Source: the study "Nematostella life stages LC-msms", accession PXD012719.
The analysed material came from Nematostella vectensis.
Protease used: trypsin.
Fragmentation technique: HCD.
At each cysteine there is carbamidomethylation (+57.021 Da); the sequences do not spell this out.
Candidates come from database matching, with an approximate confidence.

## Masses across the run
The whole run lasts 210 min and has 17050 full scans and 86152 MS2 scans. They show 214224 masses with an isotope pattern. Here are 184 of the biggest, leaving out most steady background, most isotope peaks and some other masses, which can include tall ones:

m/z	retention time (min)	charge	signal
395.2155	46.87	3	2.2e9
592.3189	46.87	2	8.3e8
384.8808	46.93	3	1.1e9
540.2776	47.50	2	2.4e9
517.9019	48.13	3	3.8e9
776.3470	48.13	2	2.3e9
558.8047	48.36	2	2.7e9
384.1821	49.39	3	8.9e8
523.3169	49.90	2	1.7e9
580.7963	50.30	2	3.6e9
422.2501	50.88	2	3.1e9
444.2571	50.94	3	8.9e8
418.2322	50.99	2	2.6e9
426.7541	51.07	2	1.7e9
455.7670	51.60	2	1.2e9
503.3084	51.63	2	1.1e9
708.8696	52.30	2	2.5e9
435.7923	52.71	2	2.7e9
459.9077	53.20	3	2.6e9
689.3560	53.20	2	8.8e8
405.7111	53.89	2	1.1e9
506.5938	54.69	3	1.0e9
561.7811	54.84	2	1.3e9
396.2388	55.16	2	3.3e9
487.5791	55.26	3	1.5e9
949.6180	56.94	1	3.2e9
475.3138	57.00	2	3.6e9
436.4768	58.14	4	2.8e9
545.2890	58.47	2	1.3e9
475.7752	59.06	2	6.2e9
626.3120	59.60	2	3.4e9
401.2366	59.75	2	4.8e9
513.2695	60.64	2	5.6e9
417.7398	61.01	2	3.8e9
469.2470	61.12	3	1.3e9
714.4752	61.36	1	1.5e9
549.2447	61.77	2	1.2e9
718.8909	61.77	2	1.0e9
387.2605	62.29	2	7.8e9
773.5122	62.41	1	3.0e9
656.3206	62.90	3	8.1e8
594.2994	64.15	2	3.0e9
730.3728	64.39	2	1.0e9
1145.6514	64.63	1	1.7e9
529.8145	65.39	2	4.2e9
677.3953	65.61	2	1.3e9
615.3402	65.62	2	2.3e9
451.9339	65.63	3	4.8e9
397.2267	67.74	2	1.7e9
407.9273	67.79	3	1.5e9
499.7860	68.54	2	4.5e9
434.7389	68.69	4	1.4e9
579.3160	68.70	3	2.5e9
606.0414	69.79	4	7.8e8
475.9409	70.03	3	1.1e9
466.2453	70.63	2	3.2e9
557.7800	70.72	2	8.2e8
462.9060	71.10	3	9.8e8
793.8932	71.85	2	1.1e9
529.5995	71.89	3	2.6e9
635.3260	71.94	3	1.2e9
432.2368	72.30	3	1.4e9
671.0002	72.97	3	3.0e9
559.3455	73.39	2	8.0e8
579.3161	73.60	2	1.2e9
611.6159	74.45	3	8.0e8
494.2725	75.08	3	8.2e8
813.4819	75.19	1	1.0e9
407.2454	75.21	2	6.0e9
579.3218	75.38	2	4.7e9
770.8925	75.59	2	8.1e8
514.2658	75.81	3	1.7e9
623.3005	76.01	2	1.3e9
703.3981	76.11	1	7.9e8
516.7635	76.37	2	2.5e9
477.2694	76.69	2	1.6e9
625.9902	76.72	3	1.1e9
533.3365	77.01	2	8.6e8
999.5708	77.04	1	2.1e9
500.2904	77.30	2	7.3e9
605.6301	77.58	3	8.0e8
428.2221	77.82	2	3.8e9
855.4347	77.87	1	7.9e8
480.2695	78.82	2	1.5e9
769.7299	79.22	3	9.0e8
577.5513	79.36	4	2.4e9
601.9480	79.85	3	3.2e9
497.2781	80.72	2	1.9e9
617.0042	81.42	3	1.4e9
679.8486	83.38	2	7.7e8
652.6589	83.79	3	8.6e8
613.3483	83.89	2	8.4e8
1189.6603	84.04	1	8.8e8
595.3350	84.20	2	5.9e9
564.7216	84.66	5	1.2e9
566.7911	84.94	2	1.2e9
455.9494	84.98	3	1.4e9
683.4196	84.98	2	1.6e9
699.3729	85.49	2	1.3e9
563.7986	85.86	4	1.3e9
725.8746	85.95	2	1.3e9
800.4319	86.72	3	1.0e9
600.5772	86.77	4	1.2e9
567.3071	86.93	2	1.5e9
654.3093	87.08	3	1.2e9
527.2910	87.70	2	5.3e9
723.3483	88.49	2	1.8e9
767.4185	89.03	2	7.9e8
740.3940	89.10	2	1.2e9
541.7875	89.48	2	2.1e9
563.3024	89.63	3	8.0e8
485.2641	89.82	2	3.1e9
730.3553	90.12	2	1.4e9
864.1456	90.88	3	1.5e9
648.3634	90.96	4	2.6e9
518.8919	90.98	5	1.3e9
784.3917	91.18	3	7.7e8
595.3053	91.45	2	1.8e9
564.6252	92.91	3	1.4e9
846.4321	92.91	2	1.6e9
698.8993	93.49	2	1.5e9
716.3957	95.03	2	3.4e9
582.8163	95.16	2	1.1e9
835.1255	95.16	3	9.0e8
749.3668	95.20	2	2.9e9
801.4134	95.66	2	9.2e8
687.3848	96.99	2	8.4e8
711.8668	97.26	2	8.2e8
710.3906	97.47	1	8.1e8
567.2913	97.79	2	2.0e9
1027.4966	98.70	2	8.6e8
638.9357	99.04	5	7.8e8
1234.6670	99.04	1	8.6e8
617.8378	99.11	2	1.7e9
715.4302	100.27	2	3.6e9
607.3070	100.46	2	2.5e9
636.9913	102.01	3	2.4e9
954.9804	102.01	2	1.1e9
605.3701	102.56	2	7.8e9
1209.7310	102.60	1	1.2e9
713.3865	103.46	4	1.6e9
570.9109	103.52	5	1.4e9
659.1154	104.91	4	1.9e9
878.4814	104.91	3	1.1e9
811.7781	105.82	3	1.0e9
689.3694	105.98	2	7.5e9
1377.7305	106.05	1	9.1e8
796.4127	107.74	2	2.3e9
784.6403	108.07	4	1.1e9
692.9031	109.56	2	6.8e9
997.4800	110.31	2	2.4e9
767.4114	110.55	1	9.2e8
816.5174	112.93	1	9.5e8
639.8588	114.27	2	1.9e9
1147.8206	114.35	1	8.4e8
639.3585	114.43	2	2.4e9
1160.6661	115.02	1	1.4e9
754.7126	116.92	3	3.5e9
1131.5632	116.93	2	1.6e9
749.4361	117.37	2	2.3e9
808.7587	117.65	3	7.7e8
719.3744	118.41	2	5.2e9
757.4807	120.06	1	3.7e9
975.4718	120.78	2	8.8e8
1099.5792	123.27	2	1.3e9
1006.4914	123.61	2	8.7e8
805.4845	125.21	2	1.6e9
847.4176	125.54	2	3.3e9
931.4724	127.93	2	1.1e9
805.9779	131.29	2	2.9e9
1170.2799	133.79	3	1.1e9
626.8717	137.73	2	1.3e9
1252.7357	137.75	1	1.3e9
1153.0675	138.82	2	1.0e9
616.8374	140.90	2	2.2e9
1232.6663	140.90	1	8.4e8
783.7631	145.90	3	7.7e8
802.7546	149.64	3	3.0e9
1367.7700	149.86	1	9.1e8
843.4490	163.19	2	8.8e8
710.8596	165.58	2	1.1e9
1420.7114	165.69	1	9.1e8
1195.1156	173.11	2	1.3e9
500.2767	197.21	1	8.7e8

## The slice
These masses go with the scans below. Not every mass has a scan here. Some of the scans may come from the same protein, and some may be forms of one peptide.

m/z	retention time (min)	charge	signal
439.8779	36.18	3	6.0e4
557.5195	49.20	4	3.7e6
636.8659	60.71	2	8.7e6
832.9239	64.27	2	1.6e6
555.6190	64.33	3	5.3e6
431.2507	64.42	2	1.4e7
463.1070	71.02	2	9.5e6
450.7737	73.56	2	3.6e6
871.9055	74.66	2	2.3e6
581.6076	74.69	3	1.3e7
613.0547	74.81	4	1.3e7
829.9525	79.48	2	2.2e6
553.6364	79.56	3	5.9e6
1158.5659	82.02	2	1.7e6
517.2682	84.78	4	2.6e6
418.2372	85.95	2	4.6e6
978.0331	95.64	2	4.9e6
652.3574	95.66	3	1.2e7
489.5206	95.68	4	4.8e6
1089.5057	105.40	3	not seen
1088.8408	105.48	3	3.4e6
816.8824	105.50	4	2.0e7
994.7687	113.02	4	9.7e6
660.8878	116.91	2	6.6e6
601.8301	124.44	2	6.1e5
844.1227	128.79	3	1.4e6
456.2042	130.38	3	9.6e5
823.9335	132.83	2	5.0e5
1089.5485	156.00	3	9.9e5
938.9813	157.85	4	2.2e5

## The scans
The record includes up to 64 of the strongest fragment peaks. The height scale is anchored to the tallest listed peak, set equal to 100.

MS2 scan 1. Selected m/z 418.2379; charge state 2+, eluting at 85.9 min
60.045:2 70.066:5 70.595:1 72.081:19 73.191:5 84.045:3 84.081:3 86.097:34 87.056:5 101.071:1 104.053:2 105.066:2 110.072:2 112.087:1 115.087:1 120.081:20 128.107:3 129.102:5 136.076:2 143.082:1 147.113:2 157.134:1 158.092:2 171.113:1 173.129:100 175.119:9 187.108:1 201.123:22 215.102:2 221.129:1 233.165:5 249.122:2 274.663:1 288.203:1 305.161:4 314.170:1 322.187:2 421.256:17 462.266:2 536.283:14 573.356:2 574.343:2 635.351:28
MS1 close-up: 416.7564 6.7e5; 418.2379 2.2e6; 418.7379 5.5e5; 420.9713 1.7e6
Best candidate: SIVDVFR (99%)
Peaks accounted for:
a2 173.129
imm L/I 86.097
y5 635.351
b2 201.123
imm F 120.081
imm V 72.081
y3 421.256
y4 536.283
y1 175.119
y2-NH3 305.161
a1 60.045
y2 322.187
VD internal 215.102
y1-NH3 158.092
VD-CO internal 187.108
VDV internal 314.170
imm R-NH3 112.087

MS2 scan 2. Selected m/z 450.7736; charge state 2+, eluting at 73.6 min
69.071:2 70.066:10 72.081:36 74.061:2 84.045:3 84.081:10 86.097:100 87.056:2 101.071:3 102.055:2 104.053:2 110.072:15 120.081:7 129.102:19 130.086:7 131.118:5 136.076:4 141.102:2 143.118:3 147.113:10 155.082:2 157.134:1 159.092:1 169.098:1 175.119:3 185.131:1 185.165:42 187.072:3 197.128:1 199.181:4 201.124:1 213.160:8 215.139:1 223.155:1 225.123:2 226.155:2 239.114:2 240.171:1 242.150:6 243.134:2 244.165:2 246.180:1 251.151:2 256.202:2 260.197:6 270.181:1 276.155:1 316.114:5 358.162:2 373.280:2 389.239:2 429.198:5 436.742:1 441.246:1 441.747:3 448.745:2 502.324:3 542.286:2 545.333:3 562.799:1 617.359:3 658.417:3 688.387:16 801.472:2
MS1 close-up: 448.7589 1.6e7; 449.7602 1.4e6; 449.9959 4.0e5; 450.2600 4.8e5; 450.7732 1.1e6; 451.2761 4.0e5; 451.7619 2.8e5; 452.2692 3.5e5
Best candidate: VIADELLK (99%)
Peaks accounted for:
imm L/I 86.097
a2 185.165
imm V 72.081
y1-H2O 129.102
y6 688.387
y1 147.113
imm K-NH3 84.081
b2 213.160
y1-NH3 130.086
y2 260.197
IADE internal 429.198
ADE internal 316.114
y4 502.324
imm E-H2O 84.045
AD internal 187.072
y7 801.472
EL-H2O internal 225.123
EL internal 243.134
a3 256.202
imm E 102.055
y3 373.280
DEL internal 358.162
EL-CO internal 215.139

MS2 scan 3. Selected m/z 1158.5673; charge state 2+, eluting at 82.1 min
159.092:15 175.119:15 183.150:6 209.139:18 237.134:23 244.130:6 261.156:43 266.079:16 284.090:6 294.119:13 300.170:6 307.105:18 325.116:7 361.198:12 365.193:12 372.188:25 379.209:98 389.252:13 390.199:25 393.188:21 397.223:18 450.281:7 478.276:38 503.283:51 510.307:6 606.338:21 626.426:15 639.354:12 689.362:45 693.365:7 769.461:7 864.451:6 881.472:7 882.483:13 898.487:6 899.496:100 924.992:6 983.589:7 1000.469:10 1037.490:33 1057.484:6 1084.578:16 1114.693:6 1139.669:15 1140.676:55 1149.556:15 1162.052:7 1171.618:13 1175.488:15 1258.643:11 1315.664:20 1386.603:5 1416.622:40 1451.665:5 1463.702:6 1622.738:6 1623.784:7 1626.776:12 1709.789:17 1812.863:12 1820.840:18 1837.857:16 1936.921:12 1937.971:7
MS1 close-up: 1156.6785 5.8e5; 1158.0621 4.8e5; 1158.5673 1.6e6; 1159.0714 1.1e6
Best candidate: IQHVQSCFGSSGQPLWLENK at M+1 (99%)
Peaks accounted for:
y7 899.496
b3 379.209
y4 503.283
y5 689.362
y2 261.156
b13 1416.622
b4 478.276
y18 2+ 1037.490
y3 390.199
y3-H2O 372.188
HV internal 237.134
b5 606.338
y12 1315.664
PLW internal 397.223
y16-NH3 1820.840
HV-CO internal 209.139
y15 1709.789
y9 1084.578
y16 1837.857
parent-NH3 2+ 1149.556
imm W 159.092
y7-NH3 882.483
y10 1171.618
b16 1812.863
b3-H2O 361.198
b15 1626.776
QHV internal 365.193
PLWLE internal 639.354
y17 1936.921
y11 1258.643
b8 1000.469
b6 693.365
a4 450.281
y2-NH3 244.130
PLWL internal 510.307
LW internal 300.170
b9 1057.484

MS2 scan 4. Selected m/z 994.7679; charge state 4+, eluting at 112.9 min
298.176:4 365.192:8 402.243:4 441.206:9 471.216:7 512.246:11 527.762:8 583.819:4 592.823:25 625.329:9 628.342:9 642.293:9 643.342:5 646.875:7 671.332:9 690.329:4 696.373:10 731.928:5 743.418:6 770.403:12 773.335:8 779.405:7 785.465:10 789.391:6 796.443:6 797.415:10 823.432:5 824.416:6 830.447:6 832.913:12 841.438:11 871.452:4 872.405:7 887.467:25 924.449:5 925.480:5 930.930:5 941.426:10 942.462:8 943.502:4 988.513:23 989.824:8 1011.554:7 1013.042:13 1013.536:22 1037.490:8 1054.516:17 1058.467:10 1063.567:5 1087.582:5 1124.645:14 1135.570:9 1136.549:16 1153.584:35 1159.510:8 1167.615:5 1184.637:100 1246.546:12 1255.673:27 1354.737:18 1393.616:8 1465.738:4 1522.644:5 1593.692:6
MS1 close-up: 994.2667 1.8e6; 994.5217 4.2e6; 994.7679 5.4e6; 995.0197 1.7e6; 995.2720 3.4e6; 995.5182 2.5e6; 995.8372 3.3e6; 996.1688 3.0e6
Best candidate: not identified

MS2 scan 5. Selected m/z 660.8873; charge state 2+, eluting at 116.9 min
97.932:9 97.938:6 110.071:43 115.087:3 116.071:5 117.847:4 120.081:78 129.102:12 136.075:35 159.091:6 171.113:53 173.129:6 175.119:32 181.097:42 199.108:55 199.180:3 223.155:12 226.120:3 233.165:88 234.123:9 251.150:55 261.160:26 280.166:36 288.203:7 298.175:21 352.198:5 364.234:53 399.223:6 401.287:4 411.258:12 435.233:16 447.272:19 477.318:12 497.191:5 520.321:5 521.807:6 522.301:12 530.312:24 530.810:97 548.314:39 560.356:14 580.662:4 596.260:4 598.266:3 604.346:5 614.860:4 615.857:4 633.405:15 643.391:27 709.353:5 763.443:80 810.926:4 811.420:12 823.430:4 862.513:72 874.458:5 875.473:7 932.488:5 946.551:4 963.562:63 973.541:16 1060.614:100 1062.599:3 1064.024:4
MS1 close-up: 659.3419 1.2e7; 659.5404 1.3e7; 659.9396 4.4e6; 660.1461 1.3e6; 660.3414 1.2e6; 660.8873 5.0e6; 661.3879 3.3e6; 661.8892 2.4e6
Best candidate: IFPTVTNFILR (99%)
Peaks accounted for:
y9 1060.614
y9 2+ 530.810
a2 233.165
y6 763.443
imm F 120.081
y7 862.513
y8 963.562
PT internal 199.108
PT-CO internal 171.113
PT-H2O internal 181.097
PTV-H2O internal 280.166
y1 175.119
b2 261.160
PTV internal 298.175
y9-NH3 2+ 522.301
y2 288.203
y9-H2O 2+ 521.807
PTVT internal 399.223
y10 2+ 604.346
y3 401.287

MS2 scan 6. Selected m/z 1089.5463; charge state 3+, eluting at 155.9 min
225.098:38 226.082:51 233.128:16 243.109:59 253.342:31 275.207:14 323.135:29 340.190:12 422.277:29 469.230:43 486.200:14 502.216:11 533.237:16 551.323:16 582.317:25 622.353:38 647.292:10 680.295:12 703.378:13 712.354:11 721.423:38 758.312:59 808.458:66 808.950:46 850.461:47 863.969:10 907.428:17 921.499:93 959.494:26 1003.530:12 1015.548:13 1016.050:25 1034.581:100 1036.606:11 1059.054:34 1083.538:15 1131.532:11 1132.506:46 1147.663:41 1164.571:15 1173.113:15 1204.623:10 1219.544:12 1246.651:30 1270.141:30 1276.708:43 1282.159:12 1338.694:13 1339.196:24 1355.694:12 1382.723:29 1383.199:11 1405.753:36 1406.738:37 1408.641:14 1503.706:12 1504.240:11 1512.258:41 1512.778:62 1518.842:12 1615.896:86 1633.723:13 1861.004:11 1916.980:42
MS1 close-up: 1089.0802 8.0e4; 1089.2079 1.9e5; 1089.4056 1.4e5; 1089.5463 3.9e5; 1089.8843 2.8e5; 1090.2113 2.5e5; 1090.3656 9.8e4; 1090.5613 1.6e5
Best candidate: QNPYSNAFN[Deamidated]LSLGDEPLEEIIAEVAEFKK (75%); or QNPYSNAFNLSLGDEPLEEIIAEVAEFKK at M+1 (20%)
Peaks accounted for (best match):
y9 1034.581
y8 921.499
y14 1615.896
y14 2+ 808.458
y27 2+ 1512.778
b2 243.109
b7-NH3 758.312
b2-NH3 226.082
y7 850.461
b10-H2O 1132.506
y11 1276.708
EPLE internal 469.230
y17 1916.980
y10 1147.663
b2-H2O 225.098
y6 721.423
y5 622.353
y12 1405.753
y19 2+ 1059.054
y22 2+ 1246.651
b3-NH3 323.135
y25 2+ 1382.723
y3 422.277
PLEEI internal 582.317
y18 2+ 13C 1016.050
y24 2+ 1339.196
PYSNA internal 533.237
y4 551.323
y21 2+ 1173.113
parent-H2O 3+ 1083.538
y2 275.207
b4-NH3 486.200
y12 2+ 703.378
y18 2+ 1015.548
b15-H2O 1633.723
b11-H2O 1219.544
EPL internal 340.190
y13 1518.842
y23 2+ 1282.159
y27-NH3 2+ 1504.240
y15-H2O 2+ 863.969

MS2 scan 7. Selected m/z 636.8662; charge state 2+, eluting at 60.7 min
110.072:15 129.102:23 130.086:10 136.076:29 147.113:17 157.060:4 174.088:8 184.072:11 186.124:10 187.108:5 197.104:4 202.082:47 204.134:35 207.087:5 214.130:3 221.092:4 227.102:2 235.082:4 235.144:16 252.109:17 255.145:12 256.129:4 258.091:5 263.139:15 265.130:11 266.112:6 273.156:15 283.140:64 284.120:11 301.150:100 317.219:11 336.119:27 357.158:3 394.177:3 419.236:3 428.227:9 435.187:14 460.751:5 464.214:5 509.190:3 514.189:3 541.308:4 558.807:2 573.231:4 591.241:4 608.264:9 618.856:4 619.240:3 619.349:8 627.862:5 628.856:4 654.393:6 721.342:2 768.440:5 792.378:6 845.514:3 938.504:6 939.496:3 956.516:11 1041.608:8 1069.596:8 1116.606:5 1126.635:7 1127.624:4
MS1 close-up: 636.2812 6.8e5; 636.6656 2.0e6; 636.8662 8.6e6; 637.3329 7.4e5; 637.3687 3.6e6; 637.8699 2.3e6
Best candidate: GRVDIINSTLGK (99%)
Peaks accounted for:
y2 204.134
y1-H2O 129.102
y1 147.113
y3 317.219
b9 956.516
y1-NH3 130.086
y2-H2O 186.124
b4 428.227
b10 1069.596
y10-H2O 1041.608
y6 619.349
b11 1126.635
b9-H2O 938.504
b6 654.393
parent-H2O 2+ 627.862
b7 768.440
y2-NH3 187.108
b5 541.308
b2-NH3 197.104
b2 214.130
b9-NH3 939.496
y8 845.514
b8-H2O 2+ 419.236
Likely co-fragmented peptide: HNPCVLAPTTAHVSLYK (3+, m/z 636.66): b2 252.109, b4 509.190, b5 608.264, b6 721.342, b7 792.378, y10 1116.606

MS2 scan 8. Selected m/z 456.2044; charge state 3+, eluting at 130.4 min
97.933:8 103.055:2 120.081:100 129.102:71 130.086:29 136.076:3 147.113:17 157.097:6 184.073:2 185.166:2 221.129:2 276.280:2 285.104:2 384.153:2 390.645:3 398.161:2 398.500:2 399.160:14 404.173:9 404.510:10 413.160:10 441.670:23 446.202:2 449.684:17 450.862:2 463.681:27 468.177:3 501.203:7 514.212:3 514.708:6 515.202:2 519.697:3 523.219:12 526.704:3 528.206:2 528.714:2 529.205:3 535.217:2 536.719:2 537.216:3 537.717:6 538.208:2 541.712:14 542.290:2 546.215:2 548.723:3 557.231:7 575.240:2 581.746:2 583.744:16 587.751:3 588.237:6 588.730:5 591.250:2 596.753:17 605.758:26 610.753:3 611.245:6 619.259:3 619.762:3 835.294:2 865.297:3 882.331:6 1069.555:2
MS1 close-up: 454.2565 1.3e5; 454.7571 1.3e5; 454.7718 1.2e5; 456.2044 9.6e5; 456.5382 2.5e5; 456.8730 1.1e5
Best candidate: no confident match

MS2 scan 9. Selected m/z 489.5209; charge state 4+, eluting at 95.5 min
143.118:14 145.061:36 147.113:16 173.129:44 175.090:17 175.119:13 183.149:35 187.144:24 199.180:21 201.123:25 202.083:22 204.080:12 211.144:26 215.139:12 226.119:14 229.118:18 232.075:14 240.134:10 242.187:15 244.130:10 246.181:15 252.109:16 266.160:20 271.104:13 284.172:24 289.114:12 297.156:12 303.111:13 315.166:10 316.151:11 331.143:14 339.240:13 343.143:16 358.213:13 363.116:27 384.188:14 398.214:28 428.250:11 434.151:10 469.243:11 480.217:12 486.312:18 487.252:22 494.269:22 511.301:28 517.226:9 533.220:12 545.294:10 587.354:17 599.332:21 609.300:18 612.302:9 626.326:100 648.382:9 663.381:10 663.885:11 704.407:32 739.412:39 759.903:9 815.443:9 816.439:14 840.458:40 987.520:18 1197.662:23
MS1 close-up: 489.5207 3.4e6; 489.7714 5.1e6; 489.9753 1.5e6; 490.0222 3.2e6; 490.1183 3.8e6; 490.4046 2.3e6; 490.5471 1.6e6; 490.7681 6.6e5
Best candidate: SGGSLDIKPLFTIDINHK (99%)
Peaks accounted for:
y5 626.326
SL-CO internal 173.129
y7 840.458
y6 739.412
b2 145.061
PL-CO internal 183.149
y4 511.301
y3 398.214
PL internal 211.144
SL internal 201.123
y2 284.172
TI-CO internal 187.144
y10 1197.662
y8 2+ 494.269
b3 202.083
y10 2+ 599.332
y2-H2O 266.160
y8 987.520
LD internal 229.118
y5-NH3 609.300
y1 147.113
NH internal 252.109
IK internal 242.187
b5-H2O 384.188
b4-H2O 271.104
PLF internal 358.213
IKP internal 339.240
DINH internal 480.217
b4 289.114
TI internal 215.139
y11 2+ 13C 663.885
SLD internal 316.151
GGSL internal 315.166
y11 2+ 663.381
b6 517.226
b7-H2O 612.302

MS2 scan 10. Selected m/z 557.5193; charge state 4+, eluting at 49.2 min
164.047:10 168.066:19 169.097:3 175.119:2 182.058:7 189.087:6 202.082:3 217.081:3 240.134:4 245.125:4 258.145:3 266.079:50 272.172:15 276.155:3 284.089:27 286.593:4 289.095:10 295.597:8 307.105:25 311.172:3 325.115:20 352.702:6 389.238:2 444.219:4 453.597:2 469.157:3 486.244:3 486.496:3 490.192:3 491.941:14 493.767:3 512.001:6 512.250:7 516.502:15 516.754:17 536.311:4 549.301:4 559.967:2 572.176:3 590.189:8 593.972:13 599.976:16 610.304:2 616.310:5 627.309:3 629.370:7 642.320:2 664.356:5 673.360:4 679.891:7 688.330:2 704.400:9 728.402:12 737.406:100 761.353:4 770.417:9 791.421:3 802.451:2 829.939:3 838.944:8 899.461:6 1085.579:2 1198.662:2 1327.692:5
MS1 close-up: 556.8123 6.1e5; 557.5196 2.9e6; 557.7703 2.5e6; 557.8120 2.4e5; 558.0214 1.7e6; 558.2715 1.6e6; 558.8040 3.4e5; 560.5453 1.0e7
Best candidate: unknown

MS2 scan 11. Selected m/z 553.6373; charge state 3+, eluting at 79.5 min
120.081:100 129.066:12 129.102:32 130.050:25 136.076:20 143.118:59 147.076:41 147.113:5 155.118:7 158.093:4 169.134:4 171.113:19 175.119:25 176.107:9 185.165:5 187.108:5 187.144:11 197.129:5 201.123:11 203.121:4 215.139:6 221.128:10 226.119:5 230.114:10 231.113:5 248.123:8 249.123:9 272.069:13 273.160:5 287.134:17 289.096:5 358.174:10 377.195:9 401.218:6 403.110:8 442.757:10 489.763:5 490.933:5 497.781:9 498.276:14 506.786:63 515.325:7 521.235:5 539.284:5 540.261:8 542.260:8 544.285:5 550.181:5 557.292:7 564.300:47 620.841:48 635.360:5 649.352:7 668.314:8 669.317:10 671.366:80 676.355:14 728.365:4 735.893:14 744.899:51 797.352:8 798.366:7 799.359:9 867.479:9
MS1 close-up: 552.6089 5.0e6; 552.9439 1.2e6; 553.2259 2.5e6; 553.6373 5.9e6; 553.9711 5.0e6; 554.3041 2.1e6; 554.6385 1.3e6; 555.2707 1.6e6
Best candidate: GLFTIDQPLRGNTAR (99%)
Peaks accounted for:
imm F 120.081
y12 2+ 671.366
y9 2+ 506.786
a2 143.118
y13 2+ 744.899
y11 2+ 620.841
y10 2+ 564.300
y1 175.119
b2 171.113
NTA internal 287.134
y13-H2O 2+ 735.893
y9-NH3 2+ 498.276
TI-CO internal 187.144
y8 2+ 442.757
FT-CO internal 221.128
FT internal 249.123
y9-H2O 2+ 497.781
y8-NH3 867.479
TI internal 215.139
b4-H2O 401.218
FT-H2O internal 231.113
TI-H2O internal 197.129
QP internal 226.119
y1-NH3 158.093

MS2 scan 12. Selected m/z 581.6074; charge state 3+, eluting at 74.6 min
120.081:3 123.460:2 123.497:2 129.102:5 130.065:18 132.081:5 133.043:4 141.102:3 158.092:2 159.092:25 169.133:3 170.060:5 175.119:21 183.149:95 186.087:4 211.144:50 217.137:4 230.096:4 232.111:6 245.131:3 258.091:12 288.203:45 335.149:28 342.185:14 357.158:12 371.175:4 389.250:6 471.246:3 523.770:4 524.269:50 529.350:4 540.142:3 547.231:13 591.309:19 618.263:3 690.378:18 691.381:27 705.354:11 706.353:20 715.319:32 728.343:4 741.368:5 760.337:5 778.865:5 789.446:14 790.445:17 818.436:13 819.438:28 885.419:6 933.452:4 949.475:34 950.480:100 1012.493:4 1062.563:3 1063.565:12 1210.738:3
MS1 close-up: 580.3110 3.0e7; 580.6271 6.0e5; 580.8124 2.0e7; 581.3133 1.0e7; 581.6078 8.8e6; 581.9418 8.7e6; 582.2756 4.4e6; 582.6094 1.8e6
Best candidate: WTFQASHGLPAPDCR (99%)
Peaks accounted for:
y6 715.319
y2 335.149
imm W 159.092
y1 175.119
y4 547.231
y8 885.419
y14 2+ 778.865
y13 2+ 728.343
imm C(cam) 133.043
y5 618.263
imm F 120.081
y1-NH3 158.092

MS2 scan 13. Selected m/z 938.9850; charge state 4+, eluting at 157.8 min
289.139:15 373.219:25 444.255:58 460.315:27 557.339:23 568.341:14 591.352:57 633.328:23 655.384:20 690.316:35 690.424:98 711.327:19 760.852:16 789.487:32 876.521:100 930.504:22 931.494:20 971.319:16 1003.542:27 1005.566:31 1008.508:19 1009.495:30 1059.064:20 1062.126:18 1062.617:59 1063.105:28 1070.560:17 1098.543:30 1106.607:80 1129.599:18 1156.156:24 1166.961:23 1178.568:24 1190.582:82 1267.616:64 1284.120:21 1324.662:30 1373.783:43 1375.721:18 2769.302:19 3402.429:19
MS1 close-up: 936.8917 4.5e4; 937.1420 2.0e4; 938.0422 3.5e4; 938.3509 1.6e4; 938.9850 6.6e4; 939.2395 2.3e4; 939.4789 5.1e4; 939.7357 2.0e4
Best candidate: SLGMYHPQLAYCVVQFLEKDPGLTESVVMSLLK (90%)
Peaks accounted for:
y8 876.521
y6 690.424
b20 2+ 1190.582
y10 1106.607
b22 2+ 1267.616
y5 591.352
y13 1373.783
y7 789.487
y9 1005.566
b9-H2O 1009.495
b10 1098.543
y4 460.315
y18 2+ 1003.542
y19-NH3 2+ 1059.064
b12 2+ 711.327
b13 2+ 760.852

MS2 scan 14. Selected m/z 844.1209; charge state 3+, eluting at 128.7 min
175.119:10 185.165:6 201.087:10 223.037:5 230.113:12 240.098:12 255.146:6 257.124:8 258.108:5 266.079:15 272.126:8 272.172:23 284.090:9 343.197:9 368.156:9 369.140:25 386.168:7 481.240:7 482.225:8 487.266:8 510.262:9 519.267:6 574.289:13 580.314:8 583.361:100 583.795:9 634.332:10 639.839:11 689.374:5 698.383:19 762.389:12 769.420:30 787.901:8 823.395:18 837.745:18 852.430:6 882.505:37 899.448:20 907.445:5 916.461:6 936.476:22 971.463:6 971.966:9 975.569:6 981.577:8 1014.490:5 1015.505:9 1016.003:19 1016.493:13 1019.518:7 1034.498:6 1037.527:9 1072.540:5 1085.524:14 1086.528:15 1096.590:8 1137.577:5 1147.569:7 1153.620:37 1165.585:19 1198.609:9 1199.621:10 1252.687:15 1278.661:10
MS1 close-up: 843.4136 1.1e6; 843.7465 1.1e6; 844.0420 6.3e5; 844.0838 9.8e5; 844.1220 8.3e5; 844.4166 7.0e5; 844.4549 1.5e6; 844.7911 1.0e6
Best candidate: ITHEVNELTQIVGDVIADPTLPR (99%)
Peaks accounted for:
y5 583.361
y8 882.505
y11 1153.620
y7 769.420
y2 272.172
b8 936.476
b10 1165.585
y6 698.383
b7 823.395
y12 1252.687
b10-H2O 2+ 574.289
TQ internal 230.113
b11 2+ 639.839
y1 175.119
b11 1278.661
b9 1037.527
LTQ internal 343.197
b9-H2O 2+ 510.262
THE internal 368.156
y9 981.577
y10 1096.590
VGD internal 272.126
b5 580.314
b9-H2O 1019.518
b10-H2O 1147.569
b4 481.240
y2-NH3 255.146
b9 2+ 519.267
b12 2+ 689.374

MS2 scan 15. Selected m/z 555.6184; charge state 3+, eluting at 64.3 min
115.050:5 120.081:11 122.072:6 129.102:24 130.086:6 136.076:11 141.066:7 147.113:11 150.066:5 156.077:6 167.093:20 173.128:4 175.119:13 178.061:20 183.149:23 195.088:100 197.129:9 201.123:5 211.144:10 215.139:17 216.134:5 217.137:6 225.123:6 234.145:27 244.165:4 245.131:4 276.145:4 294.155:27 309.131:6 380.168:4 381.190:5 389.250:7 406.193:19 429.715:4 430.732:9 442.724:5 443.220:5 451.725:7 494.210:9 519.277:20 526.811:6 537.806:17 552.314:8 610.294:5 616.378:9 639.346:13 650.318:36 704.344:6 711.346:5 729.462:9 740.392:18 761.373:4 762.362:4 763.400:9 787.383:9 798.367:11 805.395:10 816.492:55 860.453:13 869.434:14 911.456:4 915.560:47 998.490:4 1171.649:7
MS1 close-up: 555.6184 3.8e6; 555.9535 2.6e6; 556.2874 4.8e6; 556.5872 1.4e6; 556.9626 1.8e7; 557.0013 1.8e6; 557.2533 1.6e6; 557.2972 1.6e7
Best candidate: GGANGHPITPIMLGDSK (99%)
Peaks accounted for:
y4-NH3 2+ 195.088
y6 650.318
y2 234.145
y1-H2O 129.102
PI-CO internal 183.149
y5 519.277
y4 406.193
y14 2+ 740.392
IT internal 215.139
y8 860.453
y1 147.113
b9 805.395
PI internal 211.144
IT-H2O internal 197.129
b6 494.210
b9-H2O 787.383
y7 763.400
y8 2+ 430.732
y11 1171.649
b10 2+ 451.725
y1-NH3 130.086
IM-CO internal 217.137
NGH internal 309.131
b8 704.344
b2 115.050
b10-H2O 2+ 442.724
y2-H2O 216.134
IM internal 245.131
ANGH internal 380.168

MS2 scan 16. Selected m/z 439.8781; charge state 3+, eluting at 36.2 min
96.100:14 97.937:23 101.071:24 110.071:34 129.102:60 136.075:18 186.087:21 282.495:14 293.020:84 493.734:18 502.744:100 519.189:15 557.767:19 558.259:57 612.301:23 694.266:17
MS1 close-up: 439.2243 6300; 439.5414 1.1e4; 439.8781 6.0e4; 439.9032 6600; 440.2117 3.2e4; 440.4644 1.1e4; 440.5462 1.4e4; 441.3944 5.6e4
Best candidate: GQQPGTHGHWGR (80%)
Peaks accounted for:
y9 2+ 502.744
y10-NH3 2+ 558.259
imm H 110.071
imm Q 101.071
y5 612.301
b2 186.087
y10-H2O 2+ 557.767
y9-H2O 2+ 493.734

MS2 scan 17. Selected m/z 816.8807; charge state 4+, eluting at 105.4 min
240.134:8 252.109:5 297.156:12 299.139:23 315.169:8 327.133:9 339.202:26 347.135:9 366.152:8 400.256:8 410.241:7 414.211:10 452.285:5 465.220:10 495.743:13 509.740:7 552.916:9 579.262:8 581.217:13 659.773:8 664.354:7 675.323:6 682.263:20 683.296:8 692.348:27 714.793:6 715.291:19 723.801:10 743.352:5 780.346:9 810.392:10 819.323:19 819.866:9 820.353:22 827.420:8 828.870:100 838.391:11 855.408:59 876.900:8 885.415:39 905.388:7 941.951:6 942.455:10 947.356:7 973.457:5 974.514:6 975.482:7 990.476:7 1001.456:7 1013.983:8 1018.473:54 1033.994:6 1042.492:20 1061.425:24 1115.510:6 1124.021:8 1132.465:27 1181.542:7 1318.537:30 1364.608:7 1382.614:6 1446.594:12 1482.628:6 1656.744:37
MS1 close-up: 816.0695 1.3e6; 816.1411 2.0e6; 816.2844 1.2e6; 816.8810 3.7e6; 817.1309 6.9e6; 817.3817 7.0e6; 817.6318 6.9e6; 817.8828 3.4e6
Best candidate: GGHNVGGLYYYGGSILPIQWANQHTCMDR (99%)
Peaks accounted for:
y13 2+ 828.870
b9 855.408
b10 1018.473
y14 2+ 885.415
y13 1656.744
y10 1318.537
y9 1132.465
b8 692.348
PIQ internal 339.202
y8 1061.425
YY-CO internal 299.139
y13-NH3 2+ 820.353
y18 2+ 1042.492
y5 682.263
y11-NH3 2+ 715.291
y6 819.323
y4 581.217
y11 1446.594
b9-NH3 838.391
b5 465.220
y15 2+ 13C 942.455
y11 2+ 723.801
y13 3+ 552.916
y13-H2O 2+ 819.866
YY internal 327.133
y12 2+ 780.346
b4 366.152
y14-NH3 2+ 876.900
GGSI internal 315.169
b14-NH3 2+ 683.296
y17 2+ 1013.983
a9 827.420
b7 579.262
y10 2+ 659.773
y19 2+ 1124.021
a10 990.476
b10-NH3 1001.456
a8 664.354
b11 1181.542
b14-H2O 1364.608
b10 2+ 509.740
y11-H2O 2+ 714.793
b8-NH3 675.323
b14 1382.614
y19-NH3 2+ 1115.510
y15 2+ 941.951
b3 252.109
LPIQ internal 452.285

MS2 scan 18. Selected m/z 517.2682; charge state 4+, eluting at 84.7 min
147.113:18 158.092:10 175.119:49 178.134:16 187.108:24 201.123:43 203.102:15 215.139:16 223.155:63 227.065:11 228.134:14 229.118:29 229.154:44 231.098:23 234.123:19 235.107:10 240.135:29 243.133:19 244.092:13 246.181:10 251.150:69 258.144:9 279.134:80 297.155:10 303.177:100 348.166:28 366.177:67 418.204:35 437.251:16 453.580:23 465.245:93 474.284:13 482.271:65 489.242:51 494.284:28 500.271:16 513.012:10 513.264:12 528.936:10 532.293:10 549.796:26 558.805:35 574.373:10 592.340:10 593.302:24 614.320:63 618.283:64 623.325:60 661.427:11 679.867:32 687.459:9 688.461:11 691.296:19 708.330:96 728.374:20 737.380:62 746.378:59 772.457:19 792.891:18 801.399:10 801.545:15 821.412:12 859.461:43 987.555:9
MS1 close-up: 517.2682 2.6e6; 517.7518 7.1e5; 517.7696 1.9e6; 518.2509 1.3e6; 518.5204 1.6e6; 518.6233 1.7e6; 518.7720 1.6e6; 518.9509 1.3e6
Best candidate: HIDVQDLEEKLKEADGAR (99%)
Peaks accounted for:
y3 303.177
b6 708.330
b4 465.245
b2 251.150
b3 366.177
y6 618.283
a2 223.155
y11-H2O 2+ 614.320
y13 2+ 737.380
y11 2+ 623.325
y7 746.378
y5 489.242
y1 175.119
ID-CO internal 201.123
y8 859.461
y4 418.204
y10 2+ 558.805
y12 2+ 679.867
EK-H2O internal 240.135
ID internal 229.118
y9 2+ 494.284
b3-H2O 348.166
y10-H2O 2+ 549.796
b5 593.302
y12 3+ 453.580
y7-H2O 728.374
LE internal 243.133
y14-NH3 2+ 792.891
LE-CO internal 215.139
LEEK internal 500.271
a4 437.251
VQ internal 228.134
QD internal 244.092
b7 821.412
parent-NH3 4+ 13C 513.264
b5 2+ 297.155
parent-NH3 4+ 513.012
y1-NH3 158.092
y9 987.555
EK internal 258.144

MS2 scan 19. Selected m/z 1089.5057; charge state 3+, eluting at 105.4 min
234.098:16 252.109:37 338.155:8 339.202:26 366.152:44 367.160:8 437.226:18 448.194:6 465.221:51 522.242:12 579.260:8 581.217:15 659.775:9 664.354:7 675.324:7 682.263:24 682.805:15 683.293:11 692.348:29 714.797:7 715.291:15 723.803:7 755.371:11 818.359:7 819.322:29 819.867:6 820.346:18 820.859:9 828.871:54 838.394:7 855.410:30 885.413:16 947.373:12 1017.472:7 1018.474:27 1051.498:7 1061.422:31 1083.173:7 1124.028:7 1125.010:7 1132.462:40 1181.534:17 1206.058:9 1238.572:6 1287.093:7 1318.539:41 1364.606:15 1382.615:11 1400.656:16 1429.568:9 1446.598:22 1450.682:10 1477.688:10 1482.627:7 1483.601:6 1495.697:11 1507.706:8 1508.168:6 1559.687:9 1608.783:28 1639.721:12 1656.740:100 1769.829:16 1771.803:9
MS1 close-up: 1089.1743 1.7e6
Best candidate: GGHNVGGLYYYGGSILPIQWANQHTCMDR at M+2 (99%)
Peaks accounted for:
y13 1656.740
y13 2+ 828.871
b5 465.221
b4 366.152
y10 1318.539
y9 1132.462
b3 252.109
y8 1061.422
b9 855.410
y6 819.322
b8 692.348
b16 1608.783
b10 1018.474
PIQ internal 339.202
y5 682.263
y11 1446.598
a5 437.226
b11 1181.534
y14 1769.829
y24 2+ 1400.656
y14 2+ 885.413
b3-H2O 234.098
b14-H2O 2+ 682.805
y4 581.217
b14-H2O 1364.606
y11-NH3 2+ 715.291
y7 947.373
y13-NH3 1639.721
b6 522.242
b15 1495.697
b14-NH3 2+ 683.293
b14 1382.615
b15-H2O 1477.688
y12 1559.687
y11-NH3 1429.568
y10 2+ 659.775
b7 579.260
a4 338.155
b8-NH3 675.324
parent-NH3 3+ 1083.173
y11-H2O 2+ 714.797
a8 664.354
y21 2+ 1287.093
b9-NH3 838.394
y11 2+ 723.803
y19 2+ 1124.028
b12 1238.572
b5-NH3 448.194
y13-H2O 2+ 819.867

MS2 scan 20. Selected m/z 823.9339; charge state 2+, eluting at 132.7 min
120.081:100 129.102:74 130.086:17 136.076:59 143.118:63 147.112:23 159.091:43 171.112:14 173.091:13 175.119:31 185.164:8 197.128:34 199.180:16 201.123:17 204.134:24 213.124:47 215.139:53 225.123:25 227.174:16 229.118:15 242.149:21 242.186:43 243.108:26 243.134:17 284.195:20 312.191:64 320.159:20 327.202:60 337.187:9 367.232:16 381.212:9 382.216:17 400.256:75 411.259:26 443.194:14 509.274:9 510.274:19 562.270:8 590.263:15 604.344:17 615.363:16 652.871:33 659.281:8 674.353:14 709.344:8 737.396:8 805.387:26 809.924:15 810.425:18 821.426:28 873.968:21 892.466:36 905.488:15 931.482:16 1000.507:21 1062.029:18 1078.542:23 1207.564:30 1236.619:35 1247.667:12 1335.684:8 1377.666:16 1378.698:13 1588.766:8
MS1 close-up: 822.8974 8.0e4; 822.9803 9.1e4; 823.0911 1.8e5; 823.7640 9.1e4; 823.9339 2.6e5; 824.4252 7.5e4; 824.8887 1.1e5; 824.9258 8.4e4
Best candidate: [Acetyl]-AVVVGTWAFSNQAVR (99%)
Peaks accounted for:
imm F 120.081
b3 312.191
b2 213.124
imm W 159.091
y8 892.466
y11 1236.619
y1 175.119
y7 821.426
b4 411.259
y9 1078.542
a3 284.195
y6 674.353
y12 1335.684
b7-H2O 737.396

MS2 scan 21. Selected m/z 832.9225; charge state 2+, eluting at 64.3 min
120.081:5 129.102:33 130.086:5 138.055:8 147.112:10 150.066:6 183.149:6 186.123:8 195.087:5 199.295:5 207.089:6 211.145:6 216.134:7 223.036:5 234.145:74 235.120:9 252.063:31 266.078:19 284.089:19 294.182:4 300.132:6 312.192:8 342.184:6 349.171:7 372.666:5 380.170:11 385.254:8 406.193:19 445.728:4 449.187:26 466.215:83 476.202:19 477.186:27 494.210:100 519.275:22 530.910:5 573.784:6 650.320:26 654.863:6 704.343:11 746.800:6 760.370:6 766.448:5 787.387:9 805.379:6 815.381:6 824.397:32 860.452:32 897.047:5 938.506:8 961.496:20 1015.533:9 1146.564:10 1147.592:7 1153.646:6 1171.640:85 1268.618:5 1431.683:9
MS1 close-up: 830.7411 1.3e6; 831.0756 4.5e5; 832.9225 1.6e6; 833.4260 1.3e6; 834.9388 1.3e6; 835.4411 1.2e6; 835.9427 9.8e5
Same neutral mass as scan 15, in a different charge state and at about the same time. Recurring here: that scan's b8, y1, y2, y4, y5, y6, y8 and y11.
Best candidate: GGANGHPITPIMLGDSK (99%)
Peaks accounted for:
b6 494.210
y11 1171.640
a6 466.215
y2 234.145
y1-H2O 129.102
parent-NH3 2+ 824.397
y8 860.452
b6-NH3 477.186
y6 650.320
y5 519.275
y9 961.496
y4 406.193
b6-H2O 476.202
b8 704.343
ANGH internal 380.170
y1 147.112
b12 1146.564
b9-H2O 787.387
b15 1431.683
b11 1015.533
HP internal 235.120
PIT internal 312.192
y2-H2O 216.134
y3 349.171
PI internal 211.145
y11-H2O 1153.646
b12 2+ 573.784
b4 300.132
y12 2+ 654.863
PIM internal 342.184
PI-CO internal 183.149
GH internal 195.087
y1-NH3 130.086
PIT-H2O internal 294.182

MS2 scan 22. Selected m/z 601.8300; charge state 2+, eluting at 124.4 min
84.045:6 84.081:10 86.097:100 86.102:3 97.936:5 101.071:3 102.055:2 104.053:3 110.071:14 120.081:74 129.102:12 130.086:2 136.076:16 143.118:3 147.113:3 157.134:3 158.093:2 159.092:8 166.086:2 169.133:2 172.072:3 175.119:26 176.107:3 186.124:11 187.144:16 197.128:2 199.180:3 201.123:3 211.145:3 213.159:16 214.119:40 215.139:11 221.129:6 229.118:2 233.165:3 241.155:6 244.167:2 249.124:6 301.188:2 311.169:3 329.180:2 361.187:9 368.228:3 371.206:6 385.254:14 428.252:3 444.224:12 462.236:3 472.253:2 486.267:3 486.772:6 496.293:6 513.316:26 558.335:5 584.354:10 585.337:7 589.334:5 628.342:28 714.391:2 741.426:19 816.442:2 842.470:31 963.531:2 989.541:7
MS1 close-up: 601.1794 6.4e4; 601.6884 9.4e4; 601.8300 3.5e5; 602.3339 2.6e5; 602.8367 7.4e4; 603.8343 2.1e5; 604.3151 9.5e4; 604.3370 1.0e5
Best candidate: [Carbamyl]-GLFTIDQPLR (85%)
Peaks accounted for:
imm L/I 86.097
imm F 120.081
b2 214.119
y7 842.470
y5 628.342
y1 175.119
y4 513.316
y6 741.426
TI-CO internal 187.144
y3 385.254
b4-H2O 444.224
a2 186.124
TI internal 215.139
b3 361.187
y8 989.541
FT-CO internal 221.129
imm Q-NH3 84.045
FT internal 249.124
y4-NH3 496.293
y3-NH3 368.228
b4 462.236
y8-H2O 2+ 486.267
ID-CO internal 201.123
imm Q 101.071
PL internal 211.145
TI-H2O internal 197.128
ID internal 229.118
y1-NH3 158.093

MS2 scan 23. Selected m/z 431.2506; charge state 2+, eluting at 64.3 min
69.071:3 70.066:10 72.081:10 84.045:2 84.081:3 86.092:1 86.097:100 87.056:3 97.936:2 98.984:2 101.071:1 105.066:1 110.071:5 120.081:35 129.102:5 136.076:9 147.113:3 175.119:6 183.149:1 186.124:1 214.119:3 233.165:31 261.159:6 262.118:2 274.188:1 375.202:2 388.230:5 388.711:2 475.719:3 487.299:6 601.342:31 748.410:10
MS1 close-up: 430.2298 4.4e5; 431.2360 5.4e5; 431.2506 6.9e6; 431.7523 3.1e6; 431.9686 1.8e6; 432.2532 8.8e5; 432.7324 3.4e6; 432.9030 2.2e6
Best candidate: IFNVNVR (99%)
Peaks accounted for:
imm L/I 86.097
imm F 120.081
y5 601.342
a2 233.165
y6 748.410
imm V 72.081
y4 487.299
y1 175.119
b2 261.159
y3 388.230
imm N 87.056
NV internal 214.119
FN internal 262.118
b3 375.202
y2 274.188
NV-CO internal 186.124

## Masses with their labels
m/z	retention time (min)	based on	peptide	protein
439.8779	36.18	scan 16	GQQPGTHGHWGR (uncertain)	Protein DD3-3 (A7RNS1), if the peptide is right
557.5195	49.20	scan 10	unassigned	-
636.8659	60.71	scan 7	GRVDIINSTLGK	Aminotransferase class I/classII large domain-containing protein (A7SCT4)
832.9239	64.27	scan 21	GGANGHPITPIMLGDSK	Aminotransferase class I/classII large domain-containing protein (A7SCT4)
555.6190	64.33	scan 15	GGANGHPITPIMLGDSK	Aminotransferase class I/classII large domain-containing protein (A7SCT4)
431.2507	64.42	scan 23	IFNVNVR	Protein DD3-3 (A7RNS1)
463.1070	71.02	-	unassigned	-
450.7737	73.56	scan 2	VIADELLK	Uncharacterized protein (A7SD31)
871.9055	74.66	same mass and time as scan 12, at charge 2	WTFQASHGLPAPDCR	Protein DD3-3 (A7RNS1)
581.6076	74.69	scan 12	WTFQASHGLPAPDCR	Protein DD3-3 (A7RNS1)
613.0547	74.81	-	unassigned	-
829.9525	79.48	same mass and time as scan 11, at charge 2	GLFTIDQPLRGNTAR	Protein DD3-3 (A7RNS1)
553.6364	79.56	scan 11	GLFTIDQPLRGNTAR	Protein DD3-3 (A7RNS1)
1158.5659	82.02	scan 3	IQHVQSCFGSSGQPLWLENK at M+1	Pleckstrin homology domain-containing family F member 2 (A7SCW3)
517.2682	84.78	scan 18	HIDVQDLEEKLKEADGAR	Aminotransferase class I/classII large domain-containing protein (A7SCT4)
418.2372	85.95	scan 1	SIVDVFR	Uncharacterized protein (A7S119)
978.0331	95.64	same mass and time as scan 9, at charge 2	SGGSLDIKPLFTIDINHK	Translocon-associated protein subunit delta (A7SP86)
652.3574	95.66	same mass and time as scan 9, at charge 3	SGGSLDIKPLFTIDINHK	Translocon-associated protein subunit delta (A7SP86)
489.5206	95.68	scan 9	SGGSLDIKPLFTIDINHK	Translocon-associated protein subunit delta (A7SP86)
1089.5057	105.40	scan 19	GGHNVGGLYYYGGSILPIQWANQHTCMDR at M+2	Protein DD3-3 (A7RNS1)
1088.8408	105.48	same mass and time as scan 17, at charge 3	GGHNVGGLYYYGGSILPIQWANQHTCMDR	Protein DD3-3 (A7RNS1)
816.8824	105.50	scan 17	GGHNVGGLYYYGGSILPIQWANQHTCMDR	Protein DD3-3 (A7RNS1)
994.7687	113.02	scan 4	unassigned	-
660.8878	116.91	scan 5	IFPTVTNFILR	Protein DD3-3 (A7RNS1)
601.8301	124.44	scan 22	[Carbamyl]-GLFTIDQPLR	Protein DD3-3 (A7RNS1)
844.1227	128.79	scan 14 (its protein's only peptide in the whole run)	ITHEVNELTQIVGDVIADPTLPR	DNA-directed RNA polymerase subunit (A7SXH3) (rests on one peptide)
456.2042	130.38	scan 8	unassigned	-
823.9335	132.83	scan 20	[Acetyl]-AVVVGTWAFSNQAVR	Uncharacterized protein (A7SD31)
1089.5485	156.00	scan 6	QNPYSNAFN[Deamidated]LSLGDEPLEEIIAEVAEFKK (uncertain)	v1g177083
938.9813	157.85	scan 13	SLGMYHPQLAYCVVQFLEKDPGLTESVVMSLLK	Serine/threonine protein phosphatase 2A regulatory subunit (A7SZY8)

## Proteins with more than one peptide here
- Scans 2 and 20: 2 peptides of Uncharacterized protein (NEMVEDRAFT_v1g169148, A7SD31). These scans cover residues 2-24 of its 291 residues.
- Scans 5, 11, 12, 17, 19, 22 and 23: 6 peptides of Protein DD3-3 (NEMVEDRAFT_v1g239646, A7RNS1). These scans cover residues 53-81, 144-158, 254-268, 359-369 and 403-409 of its 707 residues. Scan 16 may belong here too.
- Scans 7, 15, 18 and 21: 3 peptides of Aminotransferase class I/classII large domain-containing protein (NEMVEDRAFT_v1g113623, A7SCT4). These scans cover residues 169-186, 245-256 and 334-350 of its 412 residues.